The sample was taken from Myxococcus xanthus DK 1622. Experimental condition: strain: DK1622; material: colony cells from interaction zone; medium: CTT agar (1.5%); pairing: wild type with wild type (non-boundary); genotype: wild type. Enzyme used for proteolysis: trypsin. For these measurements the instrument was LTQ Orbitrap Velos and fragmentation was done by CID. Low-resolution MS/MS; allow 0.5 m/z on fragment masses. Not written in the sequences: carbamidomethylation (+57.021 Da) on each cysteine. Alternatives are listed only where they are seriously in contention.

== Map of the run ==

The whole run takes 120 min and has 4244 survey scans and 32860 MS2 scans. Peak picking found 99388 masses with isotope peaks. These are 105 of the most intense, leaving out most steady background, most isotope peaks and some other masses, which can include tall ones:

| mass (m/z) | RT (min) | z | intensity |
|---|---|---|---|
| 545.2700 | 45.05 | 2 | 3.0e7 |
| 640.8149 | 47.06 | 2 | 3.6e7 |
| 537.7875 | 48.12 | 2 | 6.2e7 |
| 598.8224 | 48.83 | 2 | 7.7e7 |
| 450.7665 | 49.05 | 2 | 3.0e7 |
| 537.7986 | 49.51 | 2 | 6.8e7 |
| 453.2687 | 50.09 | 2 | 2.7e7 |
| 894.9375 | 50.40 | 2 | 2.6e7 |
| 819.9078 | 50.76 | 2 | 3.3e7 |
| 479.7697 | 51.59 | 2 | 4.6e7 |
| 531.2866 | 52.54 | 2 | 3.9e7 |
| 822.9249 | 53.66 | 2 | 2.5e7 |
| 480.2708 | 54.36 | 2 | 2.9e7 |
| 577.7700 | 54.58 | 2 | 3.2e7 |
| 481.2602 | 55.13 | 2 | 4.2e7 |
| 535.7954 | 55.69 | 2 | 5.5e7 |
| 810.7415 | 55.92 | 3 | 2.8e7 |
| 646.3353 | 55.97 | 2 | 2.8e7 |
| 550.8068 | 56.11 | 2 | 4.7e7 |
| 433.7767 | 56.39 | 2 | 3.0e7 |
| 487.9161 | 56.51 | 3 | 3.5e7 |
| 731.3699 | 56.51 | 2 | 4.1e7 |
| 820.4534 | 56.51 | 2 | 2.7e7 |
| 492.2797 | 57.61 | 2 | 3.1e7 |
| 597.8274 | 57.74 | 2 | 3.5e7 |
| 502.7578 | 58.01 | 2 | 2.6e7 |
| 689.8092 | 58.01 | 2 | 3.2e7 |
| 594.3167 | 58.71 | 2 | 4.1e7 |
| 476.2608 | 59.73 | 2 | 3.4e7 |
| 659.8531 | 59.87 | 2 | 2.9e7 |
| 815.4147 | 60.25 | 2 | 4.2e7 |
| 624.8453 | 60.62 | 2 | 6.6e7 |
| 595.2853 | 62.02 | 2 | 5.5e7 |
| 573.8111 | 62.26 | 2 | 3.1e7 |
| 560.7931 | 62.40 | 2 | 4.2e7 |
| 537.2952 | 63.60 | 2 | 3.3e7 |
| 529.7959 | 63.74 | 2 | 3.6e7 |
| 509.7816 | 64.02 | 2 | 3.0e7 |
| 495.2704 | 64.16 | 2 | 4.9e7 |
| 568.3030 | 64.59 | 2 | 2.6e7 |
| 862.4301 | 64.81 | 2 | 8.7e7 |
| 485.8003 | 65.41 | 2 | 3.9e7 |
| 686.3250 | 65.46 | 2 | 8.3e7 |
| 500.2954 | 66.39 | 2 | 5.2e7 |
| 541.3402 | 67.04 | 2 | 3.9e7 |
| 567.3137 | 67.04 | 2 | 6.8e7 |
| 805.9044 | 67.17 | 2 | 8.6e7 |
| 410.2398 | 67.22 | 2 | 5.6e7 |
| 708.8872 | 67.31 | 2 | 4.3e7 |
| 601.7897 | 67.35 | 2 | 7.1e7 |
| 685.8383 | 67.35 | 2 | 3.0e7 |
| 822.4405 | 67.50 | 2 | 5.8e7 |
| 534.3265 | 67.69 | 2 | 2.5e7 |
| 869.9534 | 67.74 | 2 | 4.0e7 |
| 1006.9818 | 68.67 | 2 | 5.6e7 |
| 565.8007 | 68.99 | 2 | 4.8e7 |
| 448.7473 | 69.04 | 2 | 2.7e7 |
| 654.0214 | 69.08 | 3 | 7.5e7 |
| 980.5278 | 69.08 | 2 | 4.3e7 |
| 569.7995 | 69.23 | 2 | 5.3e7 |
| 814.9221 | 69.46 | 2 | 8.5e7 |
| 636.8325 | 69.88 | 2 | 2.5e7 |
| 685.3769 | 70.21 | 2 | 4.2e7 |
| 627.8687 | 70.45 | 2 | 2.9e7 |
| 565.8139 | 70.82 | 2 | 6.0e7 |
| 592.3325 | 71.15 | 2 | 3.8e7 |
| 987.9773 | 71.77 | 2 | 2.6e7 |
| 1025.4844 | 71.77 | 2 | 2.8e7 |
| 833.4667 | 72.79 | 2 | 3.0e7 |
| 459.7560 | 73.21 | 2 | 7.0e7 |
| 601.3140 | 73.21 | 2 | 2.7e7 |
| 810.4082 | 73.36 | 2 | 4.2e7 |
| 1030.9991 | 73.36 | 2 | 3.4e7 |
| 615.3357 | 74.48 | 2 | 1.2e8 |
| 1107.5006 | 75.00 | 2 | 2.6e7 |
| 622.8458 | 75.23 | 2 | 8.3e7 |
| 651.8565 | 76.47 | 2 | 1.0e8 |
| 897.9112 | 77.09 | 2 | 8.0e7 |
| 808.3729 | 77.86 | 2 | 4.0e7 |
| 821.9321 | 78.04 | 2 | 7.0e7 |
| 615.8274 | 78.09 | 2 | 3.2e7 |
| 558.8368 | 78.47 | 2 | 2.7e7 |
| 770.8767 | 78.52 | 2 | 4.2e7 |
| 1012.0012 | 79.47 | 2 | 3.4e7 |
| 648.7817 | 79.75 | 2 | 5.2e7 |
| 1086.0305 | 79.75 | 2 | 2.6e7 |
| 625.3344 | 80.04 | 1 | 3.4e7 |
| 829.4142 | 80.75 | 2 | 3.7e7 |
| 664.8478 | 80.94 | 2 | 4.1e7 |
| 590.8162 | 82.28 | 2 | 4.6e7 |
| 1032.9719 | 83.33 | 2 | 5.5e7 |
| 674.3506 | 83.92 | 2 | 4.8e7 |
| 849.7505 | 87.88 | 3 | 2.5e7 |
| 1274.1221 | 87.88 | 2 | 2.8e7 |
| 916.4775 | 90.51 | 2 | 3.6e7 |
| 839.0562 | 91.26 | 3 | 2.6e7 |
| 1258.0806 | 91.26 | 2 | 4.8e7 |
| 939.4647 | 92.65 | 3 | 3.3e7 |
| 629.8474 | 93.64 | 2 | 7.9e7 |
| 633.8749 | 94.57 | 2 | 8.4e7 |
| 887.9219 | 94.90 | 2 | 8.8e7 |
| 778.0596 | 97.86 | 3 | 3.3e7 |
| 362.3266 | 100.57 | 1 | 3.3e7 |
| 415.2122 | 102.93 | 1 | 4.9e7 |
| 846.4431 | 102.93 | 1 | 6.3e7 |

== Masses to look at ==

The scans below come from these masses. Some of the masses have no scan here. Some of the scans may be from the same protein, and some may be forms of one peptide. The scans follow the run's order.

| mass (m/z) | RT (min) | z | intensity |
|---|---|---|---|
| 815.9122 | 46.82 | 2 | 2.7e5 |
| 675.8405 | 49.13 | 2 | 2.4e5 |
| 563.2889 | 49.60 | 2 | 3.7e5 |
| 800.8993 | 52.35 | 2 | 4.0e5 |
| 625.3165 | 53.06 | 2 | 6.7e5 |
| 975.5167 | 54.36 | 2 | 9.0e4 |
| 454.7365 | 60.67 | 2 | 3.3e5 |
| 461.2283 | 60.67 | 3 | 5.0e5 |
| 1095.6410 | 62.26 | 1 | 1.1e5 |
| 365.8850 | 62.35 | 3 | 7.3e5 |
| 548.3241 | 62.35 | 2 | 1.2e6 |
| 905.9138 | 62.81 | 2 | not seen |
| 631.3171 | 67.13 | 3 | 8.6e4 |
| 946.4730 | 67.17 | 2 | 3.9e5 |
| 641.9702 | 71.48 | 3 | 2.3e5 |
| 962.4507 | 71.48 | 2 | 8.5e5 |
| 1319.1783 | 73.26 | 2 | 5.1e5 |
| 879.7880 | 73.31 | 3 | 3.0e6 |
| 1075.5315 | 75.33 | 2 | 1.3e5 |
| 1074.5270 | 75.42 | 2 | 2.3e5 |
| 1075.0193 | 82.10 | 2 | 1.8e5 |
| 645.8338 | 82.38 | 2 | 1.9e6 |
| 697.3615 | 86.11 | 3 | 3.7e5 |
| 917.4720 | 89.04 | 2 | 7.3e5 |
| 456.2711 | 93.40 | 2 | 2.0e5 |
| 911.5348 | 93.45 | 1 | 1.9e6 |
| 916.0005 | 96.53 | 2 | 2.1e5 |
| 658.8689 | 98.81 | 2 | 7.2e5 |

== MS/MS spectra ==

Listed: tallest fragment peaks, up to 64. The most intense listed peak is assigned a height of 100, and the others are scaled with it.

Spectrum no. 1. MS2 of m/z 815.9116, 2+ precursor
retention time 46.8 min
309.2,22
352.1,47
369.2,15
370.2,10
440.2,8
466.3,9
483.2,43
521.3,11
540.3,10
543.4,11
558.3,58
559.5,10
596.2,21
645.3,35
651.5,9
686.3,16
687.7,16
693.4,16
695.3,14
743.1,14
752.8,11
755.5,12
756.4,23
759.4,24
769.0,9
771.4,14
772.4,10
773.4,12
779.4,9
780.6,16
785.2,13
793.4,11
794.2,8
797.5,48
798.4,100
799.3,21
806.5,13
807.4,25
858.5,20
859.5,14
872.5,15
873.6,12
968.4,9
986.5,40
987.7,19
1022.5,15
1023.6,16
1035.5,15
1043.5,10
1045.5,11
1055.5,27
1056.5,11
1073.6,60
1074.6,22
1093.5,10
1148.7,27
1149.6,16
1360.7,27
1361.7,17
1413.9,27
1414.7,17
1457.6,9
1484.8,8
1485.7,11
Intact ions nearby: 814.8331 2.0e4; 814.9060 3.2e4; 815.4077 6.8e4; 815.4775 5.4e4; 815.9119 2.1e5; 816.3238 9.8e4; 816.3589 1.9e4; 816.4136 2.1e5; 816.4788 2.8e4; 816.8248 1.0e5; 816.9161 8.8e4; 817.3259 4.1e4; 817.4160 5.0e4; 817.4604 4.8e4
Candidate: NRPDIYVQSPGGEAK (prob. 99%)
Protein: Tol-Pal system protein TolB (tolB, Q1D0D0)
What each peak is:
ion	m/z
b4	483.2
y6-H2O	540.3
y6	558.3
b5	596.2
y7	645.3
y8-NH3	756.4
b6	759.4
y8	773.4
b7	858.5
b7 13C	859.5
y9	872.5
b8-H2O	968.4
b8	986.5
y10	1035.5
b9-H2O	1055.5
b9-H2O 13C	1056.5
b9	1073.6
b9 13C	1074.6
y11	1148.7
y11 13C	1149.6
y13	1360.7
y13 13C	1361.7
b14	1484.8

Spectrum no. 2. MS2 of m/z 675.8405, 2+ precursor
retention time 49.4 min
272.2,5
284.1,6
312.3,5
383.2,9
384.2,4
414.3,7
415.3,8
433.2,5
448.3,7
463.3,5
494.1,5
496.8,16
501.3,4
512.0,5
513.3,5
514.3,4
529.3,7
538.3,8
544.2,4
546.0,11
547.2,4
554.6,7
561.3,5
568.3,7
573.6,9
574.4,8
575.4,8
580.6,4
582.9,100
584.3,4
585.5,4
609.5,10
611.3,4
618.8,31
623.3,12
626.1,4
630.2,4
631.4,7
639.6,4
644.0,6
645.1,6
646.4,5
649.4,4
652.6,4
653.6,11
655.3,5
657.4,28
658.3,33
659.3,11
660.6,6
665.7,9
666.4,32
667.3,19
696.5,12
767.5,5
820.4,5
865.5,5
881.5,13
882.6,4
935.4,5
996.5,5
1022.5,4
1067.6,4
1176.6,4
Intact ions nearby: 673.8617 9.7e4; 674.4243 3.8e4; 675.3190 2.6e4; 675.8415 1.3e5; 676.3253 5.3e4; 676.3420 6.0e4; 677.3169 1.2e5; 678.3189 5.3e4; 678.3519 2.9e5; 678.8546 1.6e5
Candidate: DAPADNASLLAHR (prob. 99%)
Protein: Tol-Pal system protein TolB (tolB, Q1D0D0)
What each peak is:
ion	m/z
b3	284.1
y2	312.3
y3	383.2
y11^2	582.9
b6	584.3
y5	609.5
y12^2	618.8
b7	655.3
p-H2O^2	666.4
y6	696.5
y7	767.5
y8	881.5
y8 13C	882.6
y9	996.5
b11-NH3	1022.5
y10	1067.6
b12	1176.6

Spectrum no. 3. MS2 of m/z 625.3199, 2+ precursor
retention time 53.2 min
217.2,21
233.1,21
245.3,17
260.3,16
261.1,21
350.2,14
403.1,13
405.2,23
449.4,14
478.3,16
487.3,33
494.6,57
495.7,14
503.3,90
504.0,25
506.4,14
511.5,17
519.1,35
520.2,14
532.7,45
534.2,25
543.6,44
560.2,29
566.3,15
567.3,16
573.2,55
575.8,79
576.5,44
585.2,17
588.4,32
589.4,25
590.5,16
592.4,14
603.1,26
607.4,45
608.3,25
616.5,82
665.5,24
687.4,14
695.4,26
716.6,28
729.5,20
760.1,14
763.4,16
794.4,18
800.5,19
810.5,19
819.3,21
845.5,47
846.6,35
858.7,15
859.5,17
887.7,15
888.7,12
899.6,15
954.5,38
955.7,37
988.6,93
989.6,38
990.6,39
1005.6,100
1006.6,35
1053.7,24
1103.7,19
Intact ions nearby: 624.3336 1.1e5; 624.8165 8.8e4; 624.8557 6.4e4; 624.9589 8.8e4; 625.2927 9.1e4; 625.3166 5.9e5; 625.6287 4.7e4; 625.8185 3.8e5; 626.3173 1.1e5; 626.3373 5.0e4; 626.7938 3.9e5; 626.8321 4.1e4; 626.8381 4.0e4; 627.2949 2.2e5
Candidate: MLCEQTGAVLK (prob. 99%)
Protein: Cysteine desulfurase (sufS, Q1DD57)
What each peak is:
ion	m/z
a2	217.2
b2	245.3
y2	260.3
b3	405.2
y5	487.3
y9^2	503.3
b4	534.2
y6	588.4
p-H2O^2	616.5
y7	716.6
b6	763.4
y8	845.5
b9	990.6
y9	1005.6
y9 13C	1006.6

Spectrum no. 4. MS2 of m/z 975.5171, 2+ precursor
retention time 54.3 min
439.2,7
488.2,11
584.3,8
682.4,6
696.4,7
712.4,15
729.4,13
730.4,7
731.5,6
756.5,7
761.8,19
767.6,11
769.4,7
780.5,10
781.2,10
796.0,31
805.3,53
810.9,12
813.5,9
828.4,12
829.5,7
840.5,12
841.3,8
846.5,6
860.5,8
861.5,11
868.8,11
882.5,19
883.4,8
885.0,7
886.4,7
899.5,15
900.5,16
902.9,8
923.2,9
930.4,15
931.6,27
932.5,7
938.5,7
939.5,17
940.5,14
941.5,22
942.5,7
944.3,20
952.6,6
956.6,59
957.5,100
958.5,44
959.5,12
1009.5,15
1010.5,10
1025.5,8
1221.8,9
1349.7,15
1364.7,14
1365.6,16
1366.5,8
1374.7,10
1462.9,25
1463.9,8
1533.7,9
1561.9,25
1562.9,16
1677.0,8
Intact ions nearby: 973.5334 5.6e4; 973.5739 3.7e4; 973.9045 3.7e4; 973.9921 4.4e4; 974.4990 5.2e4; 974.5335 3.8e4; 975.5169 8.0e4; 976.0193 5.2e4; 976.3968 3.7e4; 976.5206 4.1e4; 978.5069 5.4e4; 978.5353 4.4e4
Candidate: VTSSVVRPDSASYIVNQK (prob. 75%) / anything else (prob. 25%)
Protein: Flp pilus assembly protein CpaB (MXAN_4652, Q1D3F5), if the peptide is right
What each peak is:
ion	m/z
y4	488.2
y5-NH3	584.3
b7-NH3	712.4
b7	729.4
b7 13C	730.4
b9	941.5
b9 13C	942.5
y9	1009.5
y11	1221.8
b13	1349.7
b15	1561.9
b15 13C	1562.9

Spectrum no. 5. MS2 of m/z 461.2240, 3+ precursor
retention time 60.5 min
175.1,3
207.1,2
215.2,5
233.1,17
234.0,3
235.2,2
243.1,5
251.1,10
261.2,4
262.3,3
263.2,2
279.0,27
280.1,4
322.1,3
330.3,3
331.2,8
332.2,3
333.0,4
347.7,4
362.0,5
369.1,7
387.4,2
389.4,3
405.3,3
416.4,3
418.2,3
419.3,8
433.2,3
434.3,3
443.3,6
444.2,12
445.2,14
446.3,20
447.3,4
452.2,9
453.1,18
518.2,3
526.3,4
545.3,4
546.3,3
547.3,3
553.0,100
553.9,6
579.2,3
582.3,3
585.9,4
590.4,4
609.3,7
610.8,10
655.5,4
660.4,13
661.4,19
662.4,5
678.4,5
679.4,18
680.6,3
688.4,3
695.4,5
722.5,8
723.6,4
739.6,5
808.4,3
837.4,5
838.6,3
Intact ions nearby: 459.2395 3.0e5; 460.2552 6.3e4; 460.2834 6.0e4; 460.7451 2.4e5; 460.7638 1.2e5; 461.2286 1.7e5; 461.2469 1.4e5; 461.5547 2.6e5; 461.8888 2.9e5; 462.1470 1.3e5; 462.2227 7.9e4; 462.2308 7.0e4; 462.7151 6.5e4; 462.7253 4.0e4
Candidate: DAGHDIIDVDGVR (prob. 90%)
Protein: Phosphomannomutase/phosphoglucomutase (algC, Q1CYA1)
What each peak is:
ion	m/z
y1	175.1
b8^2	419.3
y8^2	444.2
y4	446.3
y4 13C	447.3
b10^2	526.3
y5	545.3
b6	609.3
y6	660.4
b7	722.5
b7 13C	723.6
b8	837.4
b8 13C	838.6

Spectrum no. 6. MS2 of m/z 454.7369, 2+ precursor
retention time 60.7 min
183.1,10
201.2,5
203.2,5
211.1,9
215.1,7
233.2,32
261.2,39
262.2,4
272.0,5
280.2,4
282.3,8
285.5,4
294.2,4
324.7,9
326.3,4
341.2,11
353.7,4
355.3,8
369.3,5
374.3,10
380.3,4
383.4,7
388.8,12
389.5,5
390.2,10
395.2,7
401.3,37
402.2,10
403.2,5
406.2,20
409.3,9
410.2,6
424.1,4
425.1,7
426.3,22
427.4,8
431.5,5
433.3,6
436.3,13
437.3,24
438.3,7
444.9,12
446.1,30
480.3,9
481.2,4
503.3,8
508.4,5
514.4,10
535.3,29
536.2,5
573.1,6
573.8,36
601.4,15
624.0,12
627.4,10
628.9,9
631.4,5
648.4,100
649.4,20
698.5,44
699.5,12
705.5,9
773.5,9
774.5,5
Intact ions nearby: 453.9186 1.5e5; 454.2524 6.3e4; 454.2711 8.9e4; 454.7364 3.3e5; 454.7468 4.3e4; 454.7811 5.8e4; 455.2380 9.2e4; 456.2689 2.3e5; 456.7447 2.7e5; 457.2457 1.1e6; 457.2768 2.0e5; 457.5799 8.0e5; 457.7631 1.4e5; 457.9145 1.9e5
Candidate: FLLEACR (prob. 75%) / anything else (prob. 25%)
Protein: dihydroneopterin aldolase (MXAN_6878, Q1CX80), if the peptide is right
What each peak is:
ion	m/z
a2	233.2
b2	261.2
y5^2	324.7
b3	374.3
y3	406.2
b4	503.3
y4	535.3
y4 13C	536.2
y5	648.4
y5 13C	649.4

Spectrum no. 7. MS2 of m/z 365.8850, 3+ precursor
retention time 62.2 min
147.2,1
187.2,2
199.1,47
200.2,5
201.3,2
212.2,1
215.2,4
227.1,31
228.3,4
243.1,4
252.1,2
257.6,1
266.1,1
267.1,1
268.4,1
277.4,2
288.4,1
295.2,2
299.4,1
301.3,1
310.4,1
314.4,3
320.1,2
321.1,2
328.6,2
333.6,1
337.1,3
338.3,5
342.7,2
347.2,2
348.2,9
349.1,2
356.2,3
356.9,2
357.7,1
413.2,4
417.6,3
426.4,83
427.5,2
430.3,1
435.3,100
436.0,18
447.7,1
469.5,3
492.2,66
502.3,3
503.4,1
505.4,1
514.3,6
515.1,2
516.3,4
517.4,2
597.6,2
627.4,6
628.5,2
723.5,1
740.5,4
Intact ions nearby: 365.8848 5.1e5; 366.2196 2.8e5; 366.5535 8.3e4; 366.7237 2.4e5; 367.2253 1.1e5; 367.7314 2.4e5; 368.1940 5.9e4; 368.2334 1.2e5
Candidate: LLEILTHEK (prob. 99%)
Protein: Phosphomannomutase/phosphoglucomutase (algC, Q1CYA1)
What each peak is:
ion	m/z
a2	199.1
b2	227.1
b3-H2O	338.3
b3	356.2
y3	413.2
y7-H2O^2	426.4
y7^2	435.3
b4	469.5
y8^2	492.2
y4	514.3
y4 13C	515.1
y5	627.4
y5 13C	628.5
y6	740.5

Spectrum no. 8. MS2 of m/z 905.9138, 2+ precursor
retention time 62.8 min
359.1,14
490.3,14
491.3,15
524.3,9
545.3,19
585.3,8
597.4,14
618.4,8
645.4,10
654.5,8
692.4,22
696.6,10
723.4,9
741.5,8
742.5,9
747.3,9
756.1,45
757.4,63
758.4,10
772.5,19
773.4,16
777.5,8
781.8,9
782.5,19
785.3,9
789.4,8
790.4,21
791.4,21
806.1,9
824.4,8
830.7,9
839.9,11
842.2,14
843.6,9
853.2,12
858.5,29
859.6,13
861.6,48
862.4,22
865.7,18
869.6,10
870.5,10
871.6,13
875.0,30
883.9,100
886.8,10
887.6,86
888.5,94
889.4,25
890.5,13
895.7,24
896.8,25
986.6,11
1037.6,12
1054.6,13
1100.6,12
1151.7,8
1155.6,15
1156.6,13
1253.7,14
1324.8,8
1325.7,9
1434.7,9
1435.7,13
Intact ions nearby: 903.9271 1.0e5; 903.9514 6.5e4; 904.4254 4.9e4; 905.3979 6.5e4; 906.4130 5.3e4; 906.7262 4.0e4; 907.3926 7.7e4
Candidate: TFQGNYNQTPDWSPR (prob. 99%)
Protein: Tol-Pal system protein TolB (tolB, Q1D0D0)
What each peak is:
ion	m/z
y3 or b3-H2O	359.1
y4	545.3
y6	757.4
y6 13C	758.4
y7	858.5
y7 13C	859.6
p-H2O^2	896.8
y8	986.6
b9	1054.6
y9	1100.6
b10	1151.7
y12	1434.7

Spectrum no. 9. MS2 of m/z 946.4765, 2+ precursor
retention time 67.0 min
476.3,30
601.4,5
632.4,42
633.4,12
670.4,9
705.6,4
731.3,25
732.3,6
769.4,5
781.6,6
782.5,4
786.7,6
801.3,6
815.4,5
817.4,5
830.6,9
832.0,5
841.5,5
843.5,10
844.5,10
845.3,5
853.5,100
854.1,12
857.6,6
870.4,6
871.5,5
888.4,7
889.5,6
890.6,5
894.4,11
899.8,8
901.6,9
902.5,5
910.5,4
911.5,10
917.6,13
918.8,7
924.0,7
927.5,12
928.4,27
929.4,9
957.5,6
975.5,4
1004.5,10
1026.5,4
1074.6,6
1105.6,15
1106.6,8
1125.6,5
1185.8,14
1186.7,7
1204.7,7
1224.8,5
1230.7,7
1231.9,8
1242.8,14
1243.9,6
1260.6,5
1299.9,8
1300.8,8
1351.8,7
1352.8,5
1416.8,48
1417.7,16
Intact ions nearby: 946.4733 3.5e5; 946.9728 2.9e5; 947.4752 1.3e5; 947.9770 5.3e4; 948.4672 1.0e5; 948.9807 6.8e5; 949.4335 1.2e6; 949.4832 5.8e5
Candidate: SVPEQFVTSSVVRPDSAS (prob. 99%)
Protein: Flp pilus assembly protein CpaB (MXAN_4652, Q1D3F5)
What each peak is:
ion	m/z
y5	476.3
y6	632.4
y6 13C	633.4
b6-H2O	670.4
y7	731.3
y7 13C	732.3
b7-H2O	769.4
y8	830.6
y16^2	853.5
b8-H2O	870.4
b8	888.4
y9	917.6
b9-H2O	957.5
b9	975.5
y10	1004.5
y11	1105.6
y11 13C	1106.6
y12	1204.7
b12	1260.6
y13	1351.8
y13 13C	1352.8
b13	1416.8
b13 13C	1417.7

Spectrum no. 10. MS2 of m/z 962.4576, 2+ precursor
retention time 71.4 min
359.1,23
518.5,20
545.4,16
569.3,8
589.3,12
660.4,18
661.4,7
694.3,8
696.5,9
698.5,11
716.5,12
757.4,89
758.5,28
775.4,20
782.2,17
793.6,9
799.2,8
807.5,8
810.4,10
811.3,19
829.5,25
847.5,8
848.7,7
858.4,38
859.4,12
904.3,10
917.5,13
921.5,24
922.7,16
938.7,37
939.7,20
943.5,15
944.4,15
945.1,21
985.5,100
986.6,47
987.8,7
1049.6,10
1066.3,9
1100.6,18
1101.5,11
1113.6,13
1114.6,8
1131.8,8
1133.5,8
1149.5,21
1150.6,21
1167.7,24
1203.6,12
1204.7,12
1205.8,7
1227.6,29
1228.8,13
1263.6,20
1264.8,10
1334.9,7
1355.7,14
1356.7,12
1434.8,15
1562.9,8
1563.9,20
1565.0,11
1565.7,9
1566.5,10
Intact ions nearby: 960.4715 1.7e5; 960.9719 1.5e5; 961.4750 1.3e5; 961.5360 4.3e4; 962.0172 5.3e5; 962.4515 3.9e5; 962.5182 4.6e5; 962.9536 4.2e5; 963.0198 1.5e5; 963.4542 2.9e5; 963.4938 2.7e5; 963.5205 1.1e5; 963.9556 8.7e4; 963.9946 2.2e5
Against scan 8, the neutral mass is about 113.09 Da heavier. Recurring here: that scan's y4, y6, y7, y8, y9 and y12. Shifted by that mass: scan 8's b9 to 1167.7 (b10 here), b10 to 1264.8 (b11 here).
Candidate: LTFQGNYNQTPDWSPR (prob. 99%)
Protein: Tol-Pal system protein TolB (tolB, Q1D0D0)
What each peak is:
ion	m/z
y3	359.1
y4	545.4
y5	660.4
y6	757.4
y6 13C	758.5
y13^2	782.2
b7-NH3	807.5
y7	858.4
y7 13C	859.4
b8-NH3	921.5
b8	938.7
b8 13C	939.7
y8	986.6
b9-NH3	1049.6
y9	1100.6
y9 13C	1101.5
b10-H2O	1149.5
b10	1167.7
y10	1263.6
b11	1264.8
y12	1434.8
y13	1562.9
b13	1565.7
b13 13C	1566.5

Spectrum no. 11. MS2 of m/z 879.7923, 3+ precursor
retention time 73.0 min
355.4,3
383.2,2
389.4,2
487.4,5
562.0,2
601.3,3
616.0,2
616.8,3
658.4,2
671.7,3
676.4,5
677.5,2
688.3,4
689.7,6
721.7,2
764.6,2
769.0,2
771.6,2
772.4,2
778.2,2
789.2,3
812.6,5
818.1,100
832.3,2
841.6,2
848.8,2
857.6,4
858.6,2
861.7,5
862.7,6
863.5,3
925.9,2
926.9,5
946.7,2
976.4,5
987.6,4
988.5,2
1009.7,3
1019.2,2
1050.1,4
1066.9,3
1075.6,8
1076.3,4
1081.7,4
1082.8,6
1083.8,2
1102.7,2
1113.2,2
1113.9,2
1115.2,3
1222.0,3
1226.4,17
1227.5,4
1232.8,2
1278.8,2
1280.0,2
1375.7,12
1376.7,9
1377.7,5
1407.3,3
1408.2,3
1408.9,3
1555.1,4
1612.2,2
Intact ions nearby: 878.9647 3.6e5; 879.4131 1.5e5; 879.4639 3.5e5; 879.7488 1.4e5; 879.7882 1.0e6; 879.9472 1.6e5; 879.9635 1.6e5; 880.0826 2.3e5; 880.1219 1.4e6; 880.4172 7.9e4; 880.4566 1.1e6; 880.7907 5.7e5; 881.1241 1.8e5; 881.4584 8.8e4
Candidate: SVPEQFVTSSVVRPDSASYIVNQK (prob. 99%)
Protein: Flp pilus assembly protein CpaB (MXAN_4652, Q1D3F5)
What each peak is:
ion	m/z
y3	389.4
y5	601.3
b6	688.3
y6	764.6
y22^3	818.1
y17^2	925.9
b19^2	1019.2
b20^2	1075.6
y20^2	1113.2
y22^2	1226.4

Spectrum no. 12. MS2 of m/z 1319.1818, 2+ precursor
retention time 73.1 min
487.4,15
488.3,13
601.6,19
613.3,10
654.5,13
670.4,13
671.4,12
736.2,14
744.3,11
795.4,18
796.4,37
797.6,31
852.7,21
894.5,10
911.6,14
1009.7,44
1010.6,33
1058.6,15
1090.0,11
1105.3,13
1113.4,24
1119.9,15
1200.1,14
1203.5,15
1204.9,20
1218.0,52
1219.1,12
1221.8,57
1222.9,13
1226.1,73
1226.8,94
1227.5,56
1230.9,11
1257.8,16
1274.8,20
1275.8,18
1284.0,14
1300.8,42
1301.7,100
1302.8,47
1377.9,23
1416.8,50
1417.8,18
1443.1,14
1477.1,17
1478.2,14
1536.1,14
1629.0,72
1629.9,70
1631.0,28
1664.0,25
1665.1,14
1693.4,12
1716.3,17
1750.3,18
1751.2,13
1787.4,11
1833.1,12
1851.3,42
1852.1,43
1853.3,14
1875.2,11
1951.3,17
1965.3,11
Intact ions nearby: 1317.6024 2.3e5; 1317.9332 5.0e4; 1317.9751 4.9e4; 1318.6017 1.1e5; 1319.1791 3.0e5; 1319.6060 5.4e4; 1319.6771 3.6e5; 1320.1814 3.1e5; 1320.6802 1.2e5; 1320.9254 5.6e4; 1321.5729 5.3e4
Same neutral mass as scan 11, in a different charge state and at about the same time. The peaks in common include that scan's y5, y20^2 and y22^2.
Candidate: SVPEQFVTSSVVRPDSASYIVNQK (prob. 99%)
Protein: Flp pilus assembly protein CpaB (MXAN_4652, Q1D3F5)
What each peak is:
ion	m/z
y5	601.6
b6-H2O	670.4
y9	1009.7
y9 13C	1010.6
y20^2	1113.4
y11	1221.8
y11 13C	1222.9
y22^2	1226.1
y12	1377.9
b13	1416.8
b13 13C	1417.8
y13	1477.1
y13 13C	1478.2
b15	1629.0
b15 13C	1629.9
y17-H2O	1833.1
y17	1851.3
y17 13C	1852.1

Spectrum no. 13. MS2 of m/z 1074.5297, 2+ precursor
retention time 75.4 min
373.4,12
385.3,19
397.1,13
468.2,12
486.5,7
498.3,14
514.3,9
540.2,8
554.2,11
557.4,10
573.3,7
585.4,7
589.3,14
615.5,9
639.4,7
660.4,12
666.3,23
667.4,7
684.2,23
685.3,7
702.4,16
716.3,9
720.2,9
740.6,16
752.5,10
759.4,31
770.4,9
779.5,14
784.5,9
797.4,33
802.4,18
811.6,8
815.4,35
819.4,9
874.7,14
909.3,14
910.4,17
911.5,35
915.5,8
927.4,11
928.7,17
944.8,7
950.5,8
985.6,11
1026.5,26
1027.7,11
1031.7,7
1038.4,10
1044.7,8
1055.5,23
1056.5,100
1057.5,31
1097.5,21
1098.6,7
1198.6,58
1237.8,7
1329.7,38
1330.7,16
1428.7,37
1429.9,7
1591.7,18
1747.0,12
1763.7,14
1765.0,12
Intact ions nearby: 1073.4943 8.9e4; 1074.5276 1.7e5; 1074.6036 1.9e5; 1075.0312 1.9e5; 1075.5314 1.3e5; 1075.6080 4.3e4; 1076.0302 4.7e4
Candidate: NGGSQLYVMTADGNNQLPLR (prob. 99%)
Protein: Tol-Pal system protein TolB (tolB, Q1D0D0)
What each peak is:
ion	m/z
y3	385.3
y4	498.3
b6-NH3	540.2
b6	557.4
b7-H2O	702.4
b7	720.2
y6	740.6
b8-NH3	802.4
b8	819.4
y8	911.5
b9	950.5
y9	1026.5
y9 13C	1027.7
y10	1097.5
y10 13C	1098.6
y11	1198.6
y12	1329.7
y12 13C	1330.7
y13	1428.7
y13 13C	1429.9
y14	1591.7
b17	1763.7

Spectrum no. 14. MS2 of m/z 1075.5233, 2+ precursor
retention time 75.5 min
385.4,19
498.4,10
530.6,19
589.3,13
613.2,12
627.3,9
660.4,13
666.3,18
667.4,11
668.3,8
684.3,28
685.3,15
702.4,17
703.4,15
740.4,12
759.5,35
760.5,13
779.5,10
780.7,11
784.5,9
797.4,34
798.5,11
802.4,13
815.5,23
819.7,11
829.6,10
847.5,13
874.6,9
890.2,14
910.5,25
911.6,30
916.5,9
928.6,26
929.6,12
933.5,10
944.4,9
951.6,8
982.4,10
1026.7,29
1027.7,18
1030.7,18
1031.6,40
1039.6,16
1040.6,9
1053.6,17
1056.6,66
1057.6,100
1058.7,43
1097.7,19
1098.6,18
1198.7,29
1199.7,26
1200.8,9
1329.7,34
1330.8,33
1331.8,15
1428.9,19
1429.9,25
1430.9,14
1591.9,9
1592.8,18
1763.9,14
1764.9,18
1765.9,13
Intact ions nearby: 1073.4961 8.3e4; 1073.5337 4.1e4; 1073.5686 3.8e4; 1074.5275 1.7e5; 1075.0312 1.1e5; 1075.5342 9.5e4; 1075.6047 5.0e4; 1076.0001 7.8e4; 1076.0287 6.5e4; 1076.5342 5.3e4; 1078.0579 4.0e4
Candidate: N(+0.98)GGSQLYVMTADGNNQLPLR via the M+1 peak (prob. 75%) / NGGSQLYVMTADGNNQLPLR via the M+2 peak (prob. 10%) / anything else (prob. 15%)
The extra dalton could be deamidation or an isotope peak.
Protein: Tol-Pal system protein TolB (tolB, Q1D0D0)
What each peak is under the best match:
ion	m/z
y3	385.4
y4	498.4
y6	740.4
b8-H2O	802.4
y8	911.6
b9-H2O	933.5
b9	951.6
y9	1026.7
y9 13C	1027.7
y10	1097.7
y11	1198.7
y11 13C	1199.7
y12	1329.7
y12 13C	1330.8
y13	1428.9
y14	1591.9
b17	1764.9
b17 13C	1765.9

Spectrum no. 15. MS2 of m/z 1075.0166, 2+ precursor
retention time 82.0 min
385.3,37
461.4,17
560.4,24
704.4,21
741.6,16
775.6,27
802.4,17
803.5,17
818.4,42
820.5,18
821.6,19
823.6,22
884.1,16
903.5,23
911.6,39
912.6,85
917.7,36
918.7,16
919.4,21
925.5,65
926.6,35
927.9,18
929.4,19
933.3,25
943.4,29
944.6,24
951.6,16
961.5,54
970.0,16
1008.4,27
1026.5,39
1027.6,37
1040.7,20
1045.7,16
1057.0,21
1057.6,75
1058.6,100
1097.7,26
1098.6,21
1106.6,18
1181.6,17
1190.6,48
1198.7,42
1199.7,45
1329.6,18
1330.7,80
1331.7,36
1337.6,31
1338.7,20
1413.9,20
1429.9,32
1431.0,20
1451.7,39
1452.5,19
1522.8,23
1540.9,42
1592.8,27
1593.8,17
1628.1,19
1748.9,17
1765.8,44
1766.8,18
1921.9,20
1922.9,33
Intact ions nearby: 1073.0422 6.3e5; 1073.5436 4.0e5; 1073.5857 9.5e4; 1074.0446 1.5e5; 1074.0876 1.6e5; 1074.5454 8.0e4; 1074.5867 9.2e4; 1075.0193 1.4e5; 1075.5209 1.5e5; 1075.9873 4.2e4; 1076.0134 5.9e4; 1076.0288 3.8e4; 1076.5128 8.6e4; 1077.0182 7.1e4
Candidate: NGGSQ(+0.98)LYVMTADGNNQLPLR (prob. 30%) / N(+0.98)GGSQLYVMTADGNNQLPLR (prob. 20%) / NGGSQLYVMTADGNNQ(+0.98)LPLR (prob. 10%) / NGGSQLYVMTADGNN(+0.98)QLPLR (prob. 10%) / anything else (prob. 30%)
Localization is not certain.
Protein: Tol-Pal system protein TolB (tolB, Q1D0D0), if the peptide is right
What each peak is under the best match:
ion	m/z
y3	385.3
b7-NH3	704.4
b8-H2O	802.4
b8	820.5
y8	911.6
y16^2	917.7
b9-H2O	933.3
b9	951.6
y17^2	961.5
y9	1026.5
y10	1097.7
y10 13C	1098.6
b11-NH3	1106.6
y11-NH3	1181.6
y11	1198.7
y12	1329.6

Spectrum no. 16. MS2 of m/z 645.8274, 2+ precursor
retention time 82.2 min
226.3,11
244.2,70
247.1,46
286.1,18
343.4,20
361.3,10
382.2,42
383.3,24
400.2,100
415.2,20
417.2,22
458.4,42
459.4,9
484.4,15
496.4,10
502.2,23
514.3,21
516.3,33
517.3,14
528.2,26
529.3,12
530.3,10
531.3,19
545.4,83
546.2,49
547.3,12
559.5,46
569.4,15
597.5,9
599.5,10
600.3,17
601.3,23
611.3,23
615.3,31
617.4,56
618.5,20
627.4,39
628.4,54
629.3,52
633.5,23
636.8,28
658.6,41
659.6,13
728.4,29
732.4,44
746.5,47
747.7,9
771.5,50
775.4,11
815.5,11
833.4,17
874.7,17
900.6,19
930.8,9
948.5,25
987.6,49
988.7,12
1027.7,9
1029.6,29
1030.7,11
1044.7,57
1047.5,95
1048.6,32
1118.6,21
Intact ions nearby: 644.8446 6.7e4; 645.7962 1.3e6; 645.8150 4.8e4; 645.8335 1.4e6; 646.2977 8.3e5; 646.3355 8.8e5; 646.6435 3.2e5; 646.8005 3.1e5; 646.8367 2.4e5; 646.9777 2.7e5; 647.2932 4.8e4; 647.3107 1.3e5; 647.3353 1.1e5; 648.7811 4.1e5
Candidate: ATMSELLSDVPK (prob. 90%)
Protein: Phosphomannomutase/phosphoglucomutase (algC, Q1CYA1)
What each peak is:
ion	m/z
y2	244.2
b3-H2O	286.1
y3	343.4
y4	458.4
y4 13C	459.4
b5-H2O	502.2
y5	545.4
b6-H2O	615.3
b6	633.5
p-H2O^2	636.8
y6	658.6
y6 13C	659.6
b7-H2O	728.4
b7	746.5
y7	771.5
b8-H2O	815.5
b8	833.4
y8	900.6
b9	948.5
y9	987.6
y9 13C	988.7
b10-H2O	1029.6
b10-H2O 13C	1030.7
b10	1047.5
b10 13C	1048.6
y10	1118.6

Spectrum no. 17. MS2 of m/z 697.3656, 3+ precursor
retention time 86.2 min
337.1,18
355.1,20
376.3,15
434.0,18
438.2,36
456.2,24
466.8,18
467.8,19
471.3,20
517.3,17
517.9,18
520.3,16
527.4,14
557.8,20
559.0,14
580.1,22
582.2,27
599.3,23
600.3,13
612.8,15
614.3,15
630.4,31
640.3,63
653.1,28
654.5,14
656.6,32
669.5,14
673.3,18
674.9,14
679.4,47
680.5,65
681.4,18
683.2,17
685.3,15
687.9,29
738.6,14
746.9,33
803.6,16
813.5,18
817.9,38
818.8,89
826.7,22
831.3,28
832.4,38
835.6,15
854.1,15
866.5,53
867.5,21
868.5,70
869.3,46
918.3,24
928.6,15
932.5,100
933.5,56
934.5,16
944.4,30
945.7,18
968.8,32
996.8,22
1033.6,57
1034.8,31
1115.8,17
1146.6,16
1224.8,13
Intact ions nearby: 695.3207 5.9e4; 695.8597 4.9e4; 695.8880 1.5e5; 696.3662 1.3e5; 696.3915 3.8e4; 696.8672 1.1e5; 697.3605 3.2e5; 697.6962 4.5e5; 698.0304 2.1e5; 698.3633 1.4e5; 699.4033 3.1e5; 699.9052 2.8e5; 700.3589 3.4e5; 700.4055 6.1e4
Candidate: PGTVTPYDIITPYNHFVR (prob. 99%)
Protein: Phosphomannomutase/phosphoglucomutase (algC, Q1CYA1)
What each peak is:
ion	m/z
b4	355.1
b5-H2O	438.2
b5	456.2
y7^2	466.8
y8^2	517.3
b10-H2O^2	520.3
b11^2	580.1
y10^2	630.4
y11^2	687.9
y13^2	817.9
b8	831.3
b15^2	835.6
y14^2	868.5
y15^2	918.3
y7	932.5
y7 13C	933.5
b9	944.4
y16^2	968.8
y8	1033.6
y9	1146.6

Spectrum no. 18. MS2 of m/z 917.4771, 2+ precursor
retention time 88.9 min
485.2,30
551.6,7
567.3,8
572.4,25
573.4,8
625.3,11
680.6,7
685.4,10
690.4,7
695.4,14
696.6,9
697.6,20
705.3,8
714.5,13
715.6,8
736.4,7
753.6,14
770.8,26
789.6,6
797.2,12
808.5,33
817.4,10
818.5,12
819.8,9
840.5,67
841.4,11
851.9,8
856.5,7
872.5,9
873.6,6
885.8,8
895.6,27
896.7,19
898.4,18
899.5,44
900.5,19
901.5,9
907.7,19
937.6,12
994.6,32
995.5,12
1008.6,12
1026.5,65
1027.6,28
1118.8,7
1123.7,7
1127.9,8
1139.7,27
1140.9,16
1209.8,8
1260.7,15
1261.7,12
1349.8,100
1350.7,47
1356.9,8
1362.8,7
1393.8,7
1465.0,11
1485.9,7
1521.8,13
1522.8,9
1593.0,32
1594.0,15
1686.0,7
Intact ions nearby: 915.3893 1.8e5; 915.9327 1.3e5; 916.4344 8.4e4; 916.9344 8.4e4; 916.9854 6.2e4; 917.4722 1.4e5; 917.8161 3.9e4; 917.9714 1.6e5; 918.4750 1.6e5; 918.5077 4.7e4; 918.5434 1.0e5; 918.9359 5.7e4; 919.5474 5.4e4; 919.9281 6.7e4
Candidate: LQAGDPLLWSQFETTK (prob. 99%)
Protein: Flp pilus assembly protein CpaB (MXAN_4652, Q1D3F5)
What each peak is:
ion	m/z
b5	485.2
y5	625.3
b7	695.4
y6-NH3	736.4
y14^2	797.2
b8	808.5
y7	840.5
y7 13C	841.4
b9	994.6
b9 13C	995.5
y8-H2O	1008.6
y8	1026.5
y8 13C	1027.6
y9	1139.7
b11	1209.8
y11	1349.8
y11 13C	1350.7
b12	1356.9
b13	1485.9
y13	1521.8
y13 13C	1522.8
y14	1593.0
y14 13C	1594.0

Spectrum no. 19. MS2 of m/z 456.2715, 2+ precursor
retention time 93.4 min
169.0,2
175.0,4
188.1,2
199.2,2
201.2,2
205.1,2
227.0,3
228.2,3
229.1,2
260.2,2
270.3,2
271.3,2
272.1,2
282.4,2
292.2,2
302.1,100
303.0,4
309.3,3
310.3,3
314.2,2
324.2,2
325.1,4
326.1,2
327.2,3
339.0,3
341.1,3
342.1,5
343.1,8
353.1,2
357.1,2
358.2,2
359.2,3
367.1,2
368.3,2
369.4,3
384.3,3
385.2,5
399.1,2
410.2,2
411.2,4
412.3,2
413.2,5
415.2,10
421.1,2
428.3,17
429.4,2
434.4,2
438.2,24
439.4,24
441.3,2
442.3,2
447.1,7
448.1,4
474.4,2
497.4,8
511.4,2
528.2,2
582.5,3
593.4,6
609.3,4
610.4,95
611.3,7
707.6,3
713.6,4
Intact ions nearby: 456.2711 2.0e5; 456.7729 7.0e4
Candidate: RALGVLPDA (prob. 99%)
Protein: Sodium ABC tranporter ATP-binding protein NatA (natA, Q1CXC9)
What each peak is:
ion	m/z
y2	205.1
y3	302.1
b3-NH3	324.2
b3	341.1
y4	415.2
b5	497.4
b6-NH3	593.4
b6	610.4
b6 13C	611.3

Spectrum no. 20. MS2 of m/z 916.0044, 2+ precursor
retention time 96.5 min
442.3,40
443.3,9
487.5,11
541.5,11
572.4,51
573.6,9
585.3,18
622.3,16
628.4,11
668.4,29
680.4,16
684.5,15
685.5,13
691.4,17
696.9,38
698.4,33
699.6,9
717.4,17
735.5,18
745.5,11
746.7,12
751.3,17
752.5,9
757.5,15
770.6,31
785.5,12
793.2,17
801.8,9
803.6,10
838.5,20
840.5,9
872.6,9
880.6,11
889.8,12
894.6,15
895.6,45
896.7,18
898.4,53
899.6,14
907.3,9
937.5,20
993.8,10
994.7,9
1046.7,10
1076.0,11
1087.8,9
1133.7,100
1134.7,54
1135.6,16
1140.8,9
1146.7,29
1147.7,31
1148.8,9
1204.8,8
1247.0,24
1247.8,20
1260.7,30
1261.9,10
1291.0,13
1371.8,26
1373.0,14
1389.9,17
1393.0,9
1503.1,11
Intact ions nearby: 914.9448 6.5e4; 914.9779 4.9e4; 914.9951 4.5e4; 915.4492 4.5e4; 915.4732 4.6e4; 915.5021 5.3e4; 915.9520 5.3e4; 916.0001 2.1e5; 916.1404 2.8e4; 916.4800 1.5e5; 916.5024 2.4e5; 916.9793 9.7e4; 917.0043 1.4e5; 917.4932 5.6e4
Candidate: ELLAYATQALESVPGLR (prob. 40%) / anything else (prob. 60%)
Protein: Cysteine desulfurase (sufS, Q1DD57), if the peptide is right
What each peak is:
ion	m/z
y4	442.3
y4 13C	443.3
y5	541.5
b5-H2O	572.4
b5-H2O 13C	573.6
y6	628.4
y7	757.5
p-H2O^2	907.3
b13-H2O	1371.8
b13-H2O 13C	1373.0
b13	1389.9

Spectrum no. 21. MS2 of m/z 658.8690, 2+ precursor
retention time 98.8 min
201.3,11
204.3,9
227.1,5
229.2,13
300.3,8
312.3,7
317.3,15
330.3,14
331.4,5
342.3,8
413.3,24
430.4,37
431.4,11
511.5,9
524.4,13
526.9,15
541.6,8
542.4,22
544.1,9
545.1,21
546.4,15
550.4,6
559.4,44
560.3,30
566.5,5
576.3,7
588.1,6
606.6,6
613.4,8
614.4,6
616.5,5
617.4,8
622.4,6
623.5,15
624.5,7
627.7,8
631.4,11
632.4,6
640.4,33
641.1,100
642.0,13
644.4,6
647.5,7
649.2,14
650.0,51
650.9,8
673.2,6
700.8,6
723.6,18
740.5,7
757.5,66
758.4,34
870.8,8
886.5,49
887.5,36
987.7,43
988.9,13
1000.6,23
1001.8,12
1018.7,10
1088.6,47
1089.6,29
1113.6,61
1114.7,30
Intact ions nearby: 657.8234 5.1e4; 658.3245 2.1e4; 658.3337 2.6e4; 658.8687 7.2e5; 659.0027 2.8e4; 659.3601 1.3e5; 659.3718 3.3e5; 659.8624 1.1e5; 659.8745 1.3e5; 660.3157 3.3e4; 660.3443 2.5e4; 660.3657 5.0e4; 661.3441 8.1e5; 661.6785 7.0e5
Candidate: DLTTEVVELLGK (prob. 99%)
Protein: Phosphomannomutase/phosphoglucomutase (algC, Q1CYA1)
What each peak is:
ion	m/z
y2	204.3
b2	229.2
y3-NH3	300.3
b3-H2O	312.3
y3	317.3
b3	330.3
b4-H2O	413.3
y4	430.4
y5-NH3 or b5-H2O	542.4
y10^2	545.1
y5	559.4
b5	560.3
a6	631.4
p-H2O^2	650.0
y7	757.5
y8	886.5
y9	987.7
b9	1000.6
y10	1088.6
y10 13C	1089.6
b10	1113.6
b10 13C	1114.7

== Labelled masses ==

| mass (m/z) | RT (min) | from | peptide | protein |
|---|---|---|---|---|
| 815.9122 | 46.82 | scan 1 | NRPDIYVQSPGGEAK | tolB |
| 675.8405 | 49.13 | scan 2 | DAPADNASLLAHR | tolB |
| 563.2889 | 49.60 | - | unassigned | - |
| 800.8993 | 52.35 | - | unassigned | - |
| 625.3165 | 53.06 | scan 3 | MLCEQTGAVLK | sufS |
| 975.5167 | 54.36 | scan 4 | VTSSVVRPDSASYIVNQK (uncertain) | Flp pilus assembly protein CpaB (Q1D3F5), if the peptide is right |
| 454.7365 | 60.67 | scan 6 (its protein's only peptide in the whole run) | FLLEACR (uncertain) | dihydroneopterin aldolase (Q1CX80), if the peptide is right (rests on one peptide) |
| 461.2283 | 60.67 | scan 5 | DAGHDIIDVDGVR | algC |
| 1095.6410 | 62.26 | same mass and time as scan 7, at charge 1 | LLEILTHEK | algC |
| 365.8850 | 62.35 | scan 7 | LLEILTHEK | algC |
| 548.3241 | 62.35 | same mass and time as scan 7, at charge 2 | LLEILTHEK | algC |
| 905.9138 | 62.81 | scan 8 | TFQGNYNQTPDWSPR | tolB |
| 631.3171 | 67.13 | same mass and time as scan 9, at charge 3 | SVPEQFVTSSVVRPDSAS | Flp pilus assembly protein CpaB (Q1D3F5) |
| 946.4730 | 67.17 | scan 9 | SVPEQFVTSSVVRPDSAS | Flp pilus assembly protein CpaB (Q1D3F5) |
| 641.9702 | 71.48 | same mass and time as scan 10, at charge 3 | LTFQGNYNQTPDWSPR | tolB |
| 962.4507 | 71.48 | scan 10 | LTFQGNYNQTPDWSPR | tolB |
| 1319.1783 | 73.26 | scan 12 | SVPEQFVTSSVVRPDSASYIVNQK | Flp pilus assembly protein CpaB (Q1D3F5) |
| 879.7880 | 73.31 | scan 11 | SVPEQFVTSSVVRPDSASYIVNQK | Flp pilus assembly protein CpaB (Q1D3F5) |
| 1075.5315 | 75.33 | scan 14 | N(+0.98)GGSQLYVMTADGNNQLPLR via the M+1 peak (uncertain) | tolB |
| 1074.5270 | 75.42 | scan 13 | NGGSQLYVMTADGNNQLPLR | tolB |
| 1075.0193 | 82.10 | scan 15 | NGGSQ(+0.98)LYVMTADGNNQLPLR (only a guess) | tolB, if the peptide is right |
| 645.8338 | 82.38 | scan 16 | ATMSELLSDVPK | algC |
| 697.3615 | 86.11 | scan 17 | PGTVTPYDIITPYNHFVR | algC |
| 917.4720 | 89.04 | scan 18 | LQAGDPLLWSQFETTK | Flp pilus assembly protein CpaB (Q1D3F5) |
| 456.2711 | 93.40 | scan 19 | RALGVLPDA | natA |
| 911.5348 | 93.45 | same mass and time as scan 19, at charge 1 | RALGVLPDA | natA |
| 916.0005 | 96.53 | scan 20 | ELLAYATQALESVPGLR (only a guess) | sufS, if the peptide is right |
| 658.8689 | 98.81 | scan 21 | DLTTEVVELLGK | algC |

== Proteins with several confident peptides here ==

- Scans 1, 2, 8, 10, 13 and 14: 5 peptides of Tol-Pal system protein TolB (tolB, Q1D0D0). These scans cover residues 135-147, 218-232, 323-338 and 394-413 of its 431 residues. Scan 15 may belong here too.
- Scans 5, 7, 16, 17 and 21: 5 peptides of Phosphomannomutase/phosphoglucomutase (algC, Q1CYA1). These scans cover residues 18-29, 141-158, 344-364 and 393-405 of its 456 residues.
- Scans 9, 11, 12 and 18: 3 peptides of Flp pilus assembly protein CpaB (MXAN_4652, Q1D3F5). These scans cover residues 64-87 and 92-107 of its 271 residues. Scan 4 may belong here too.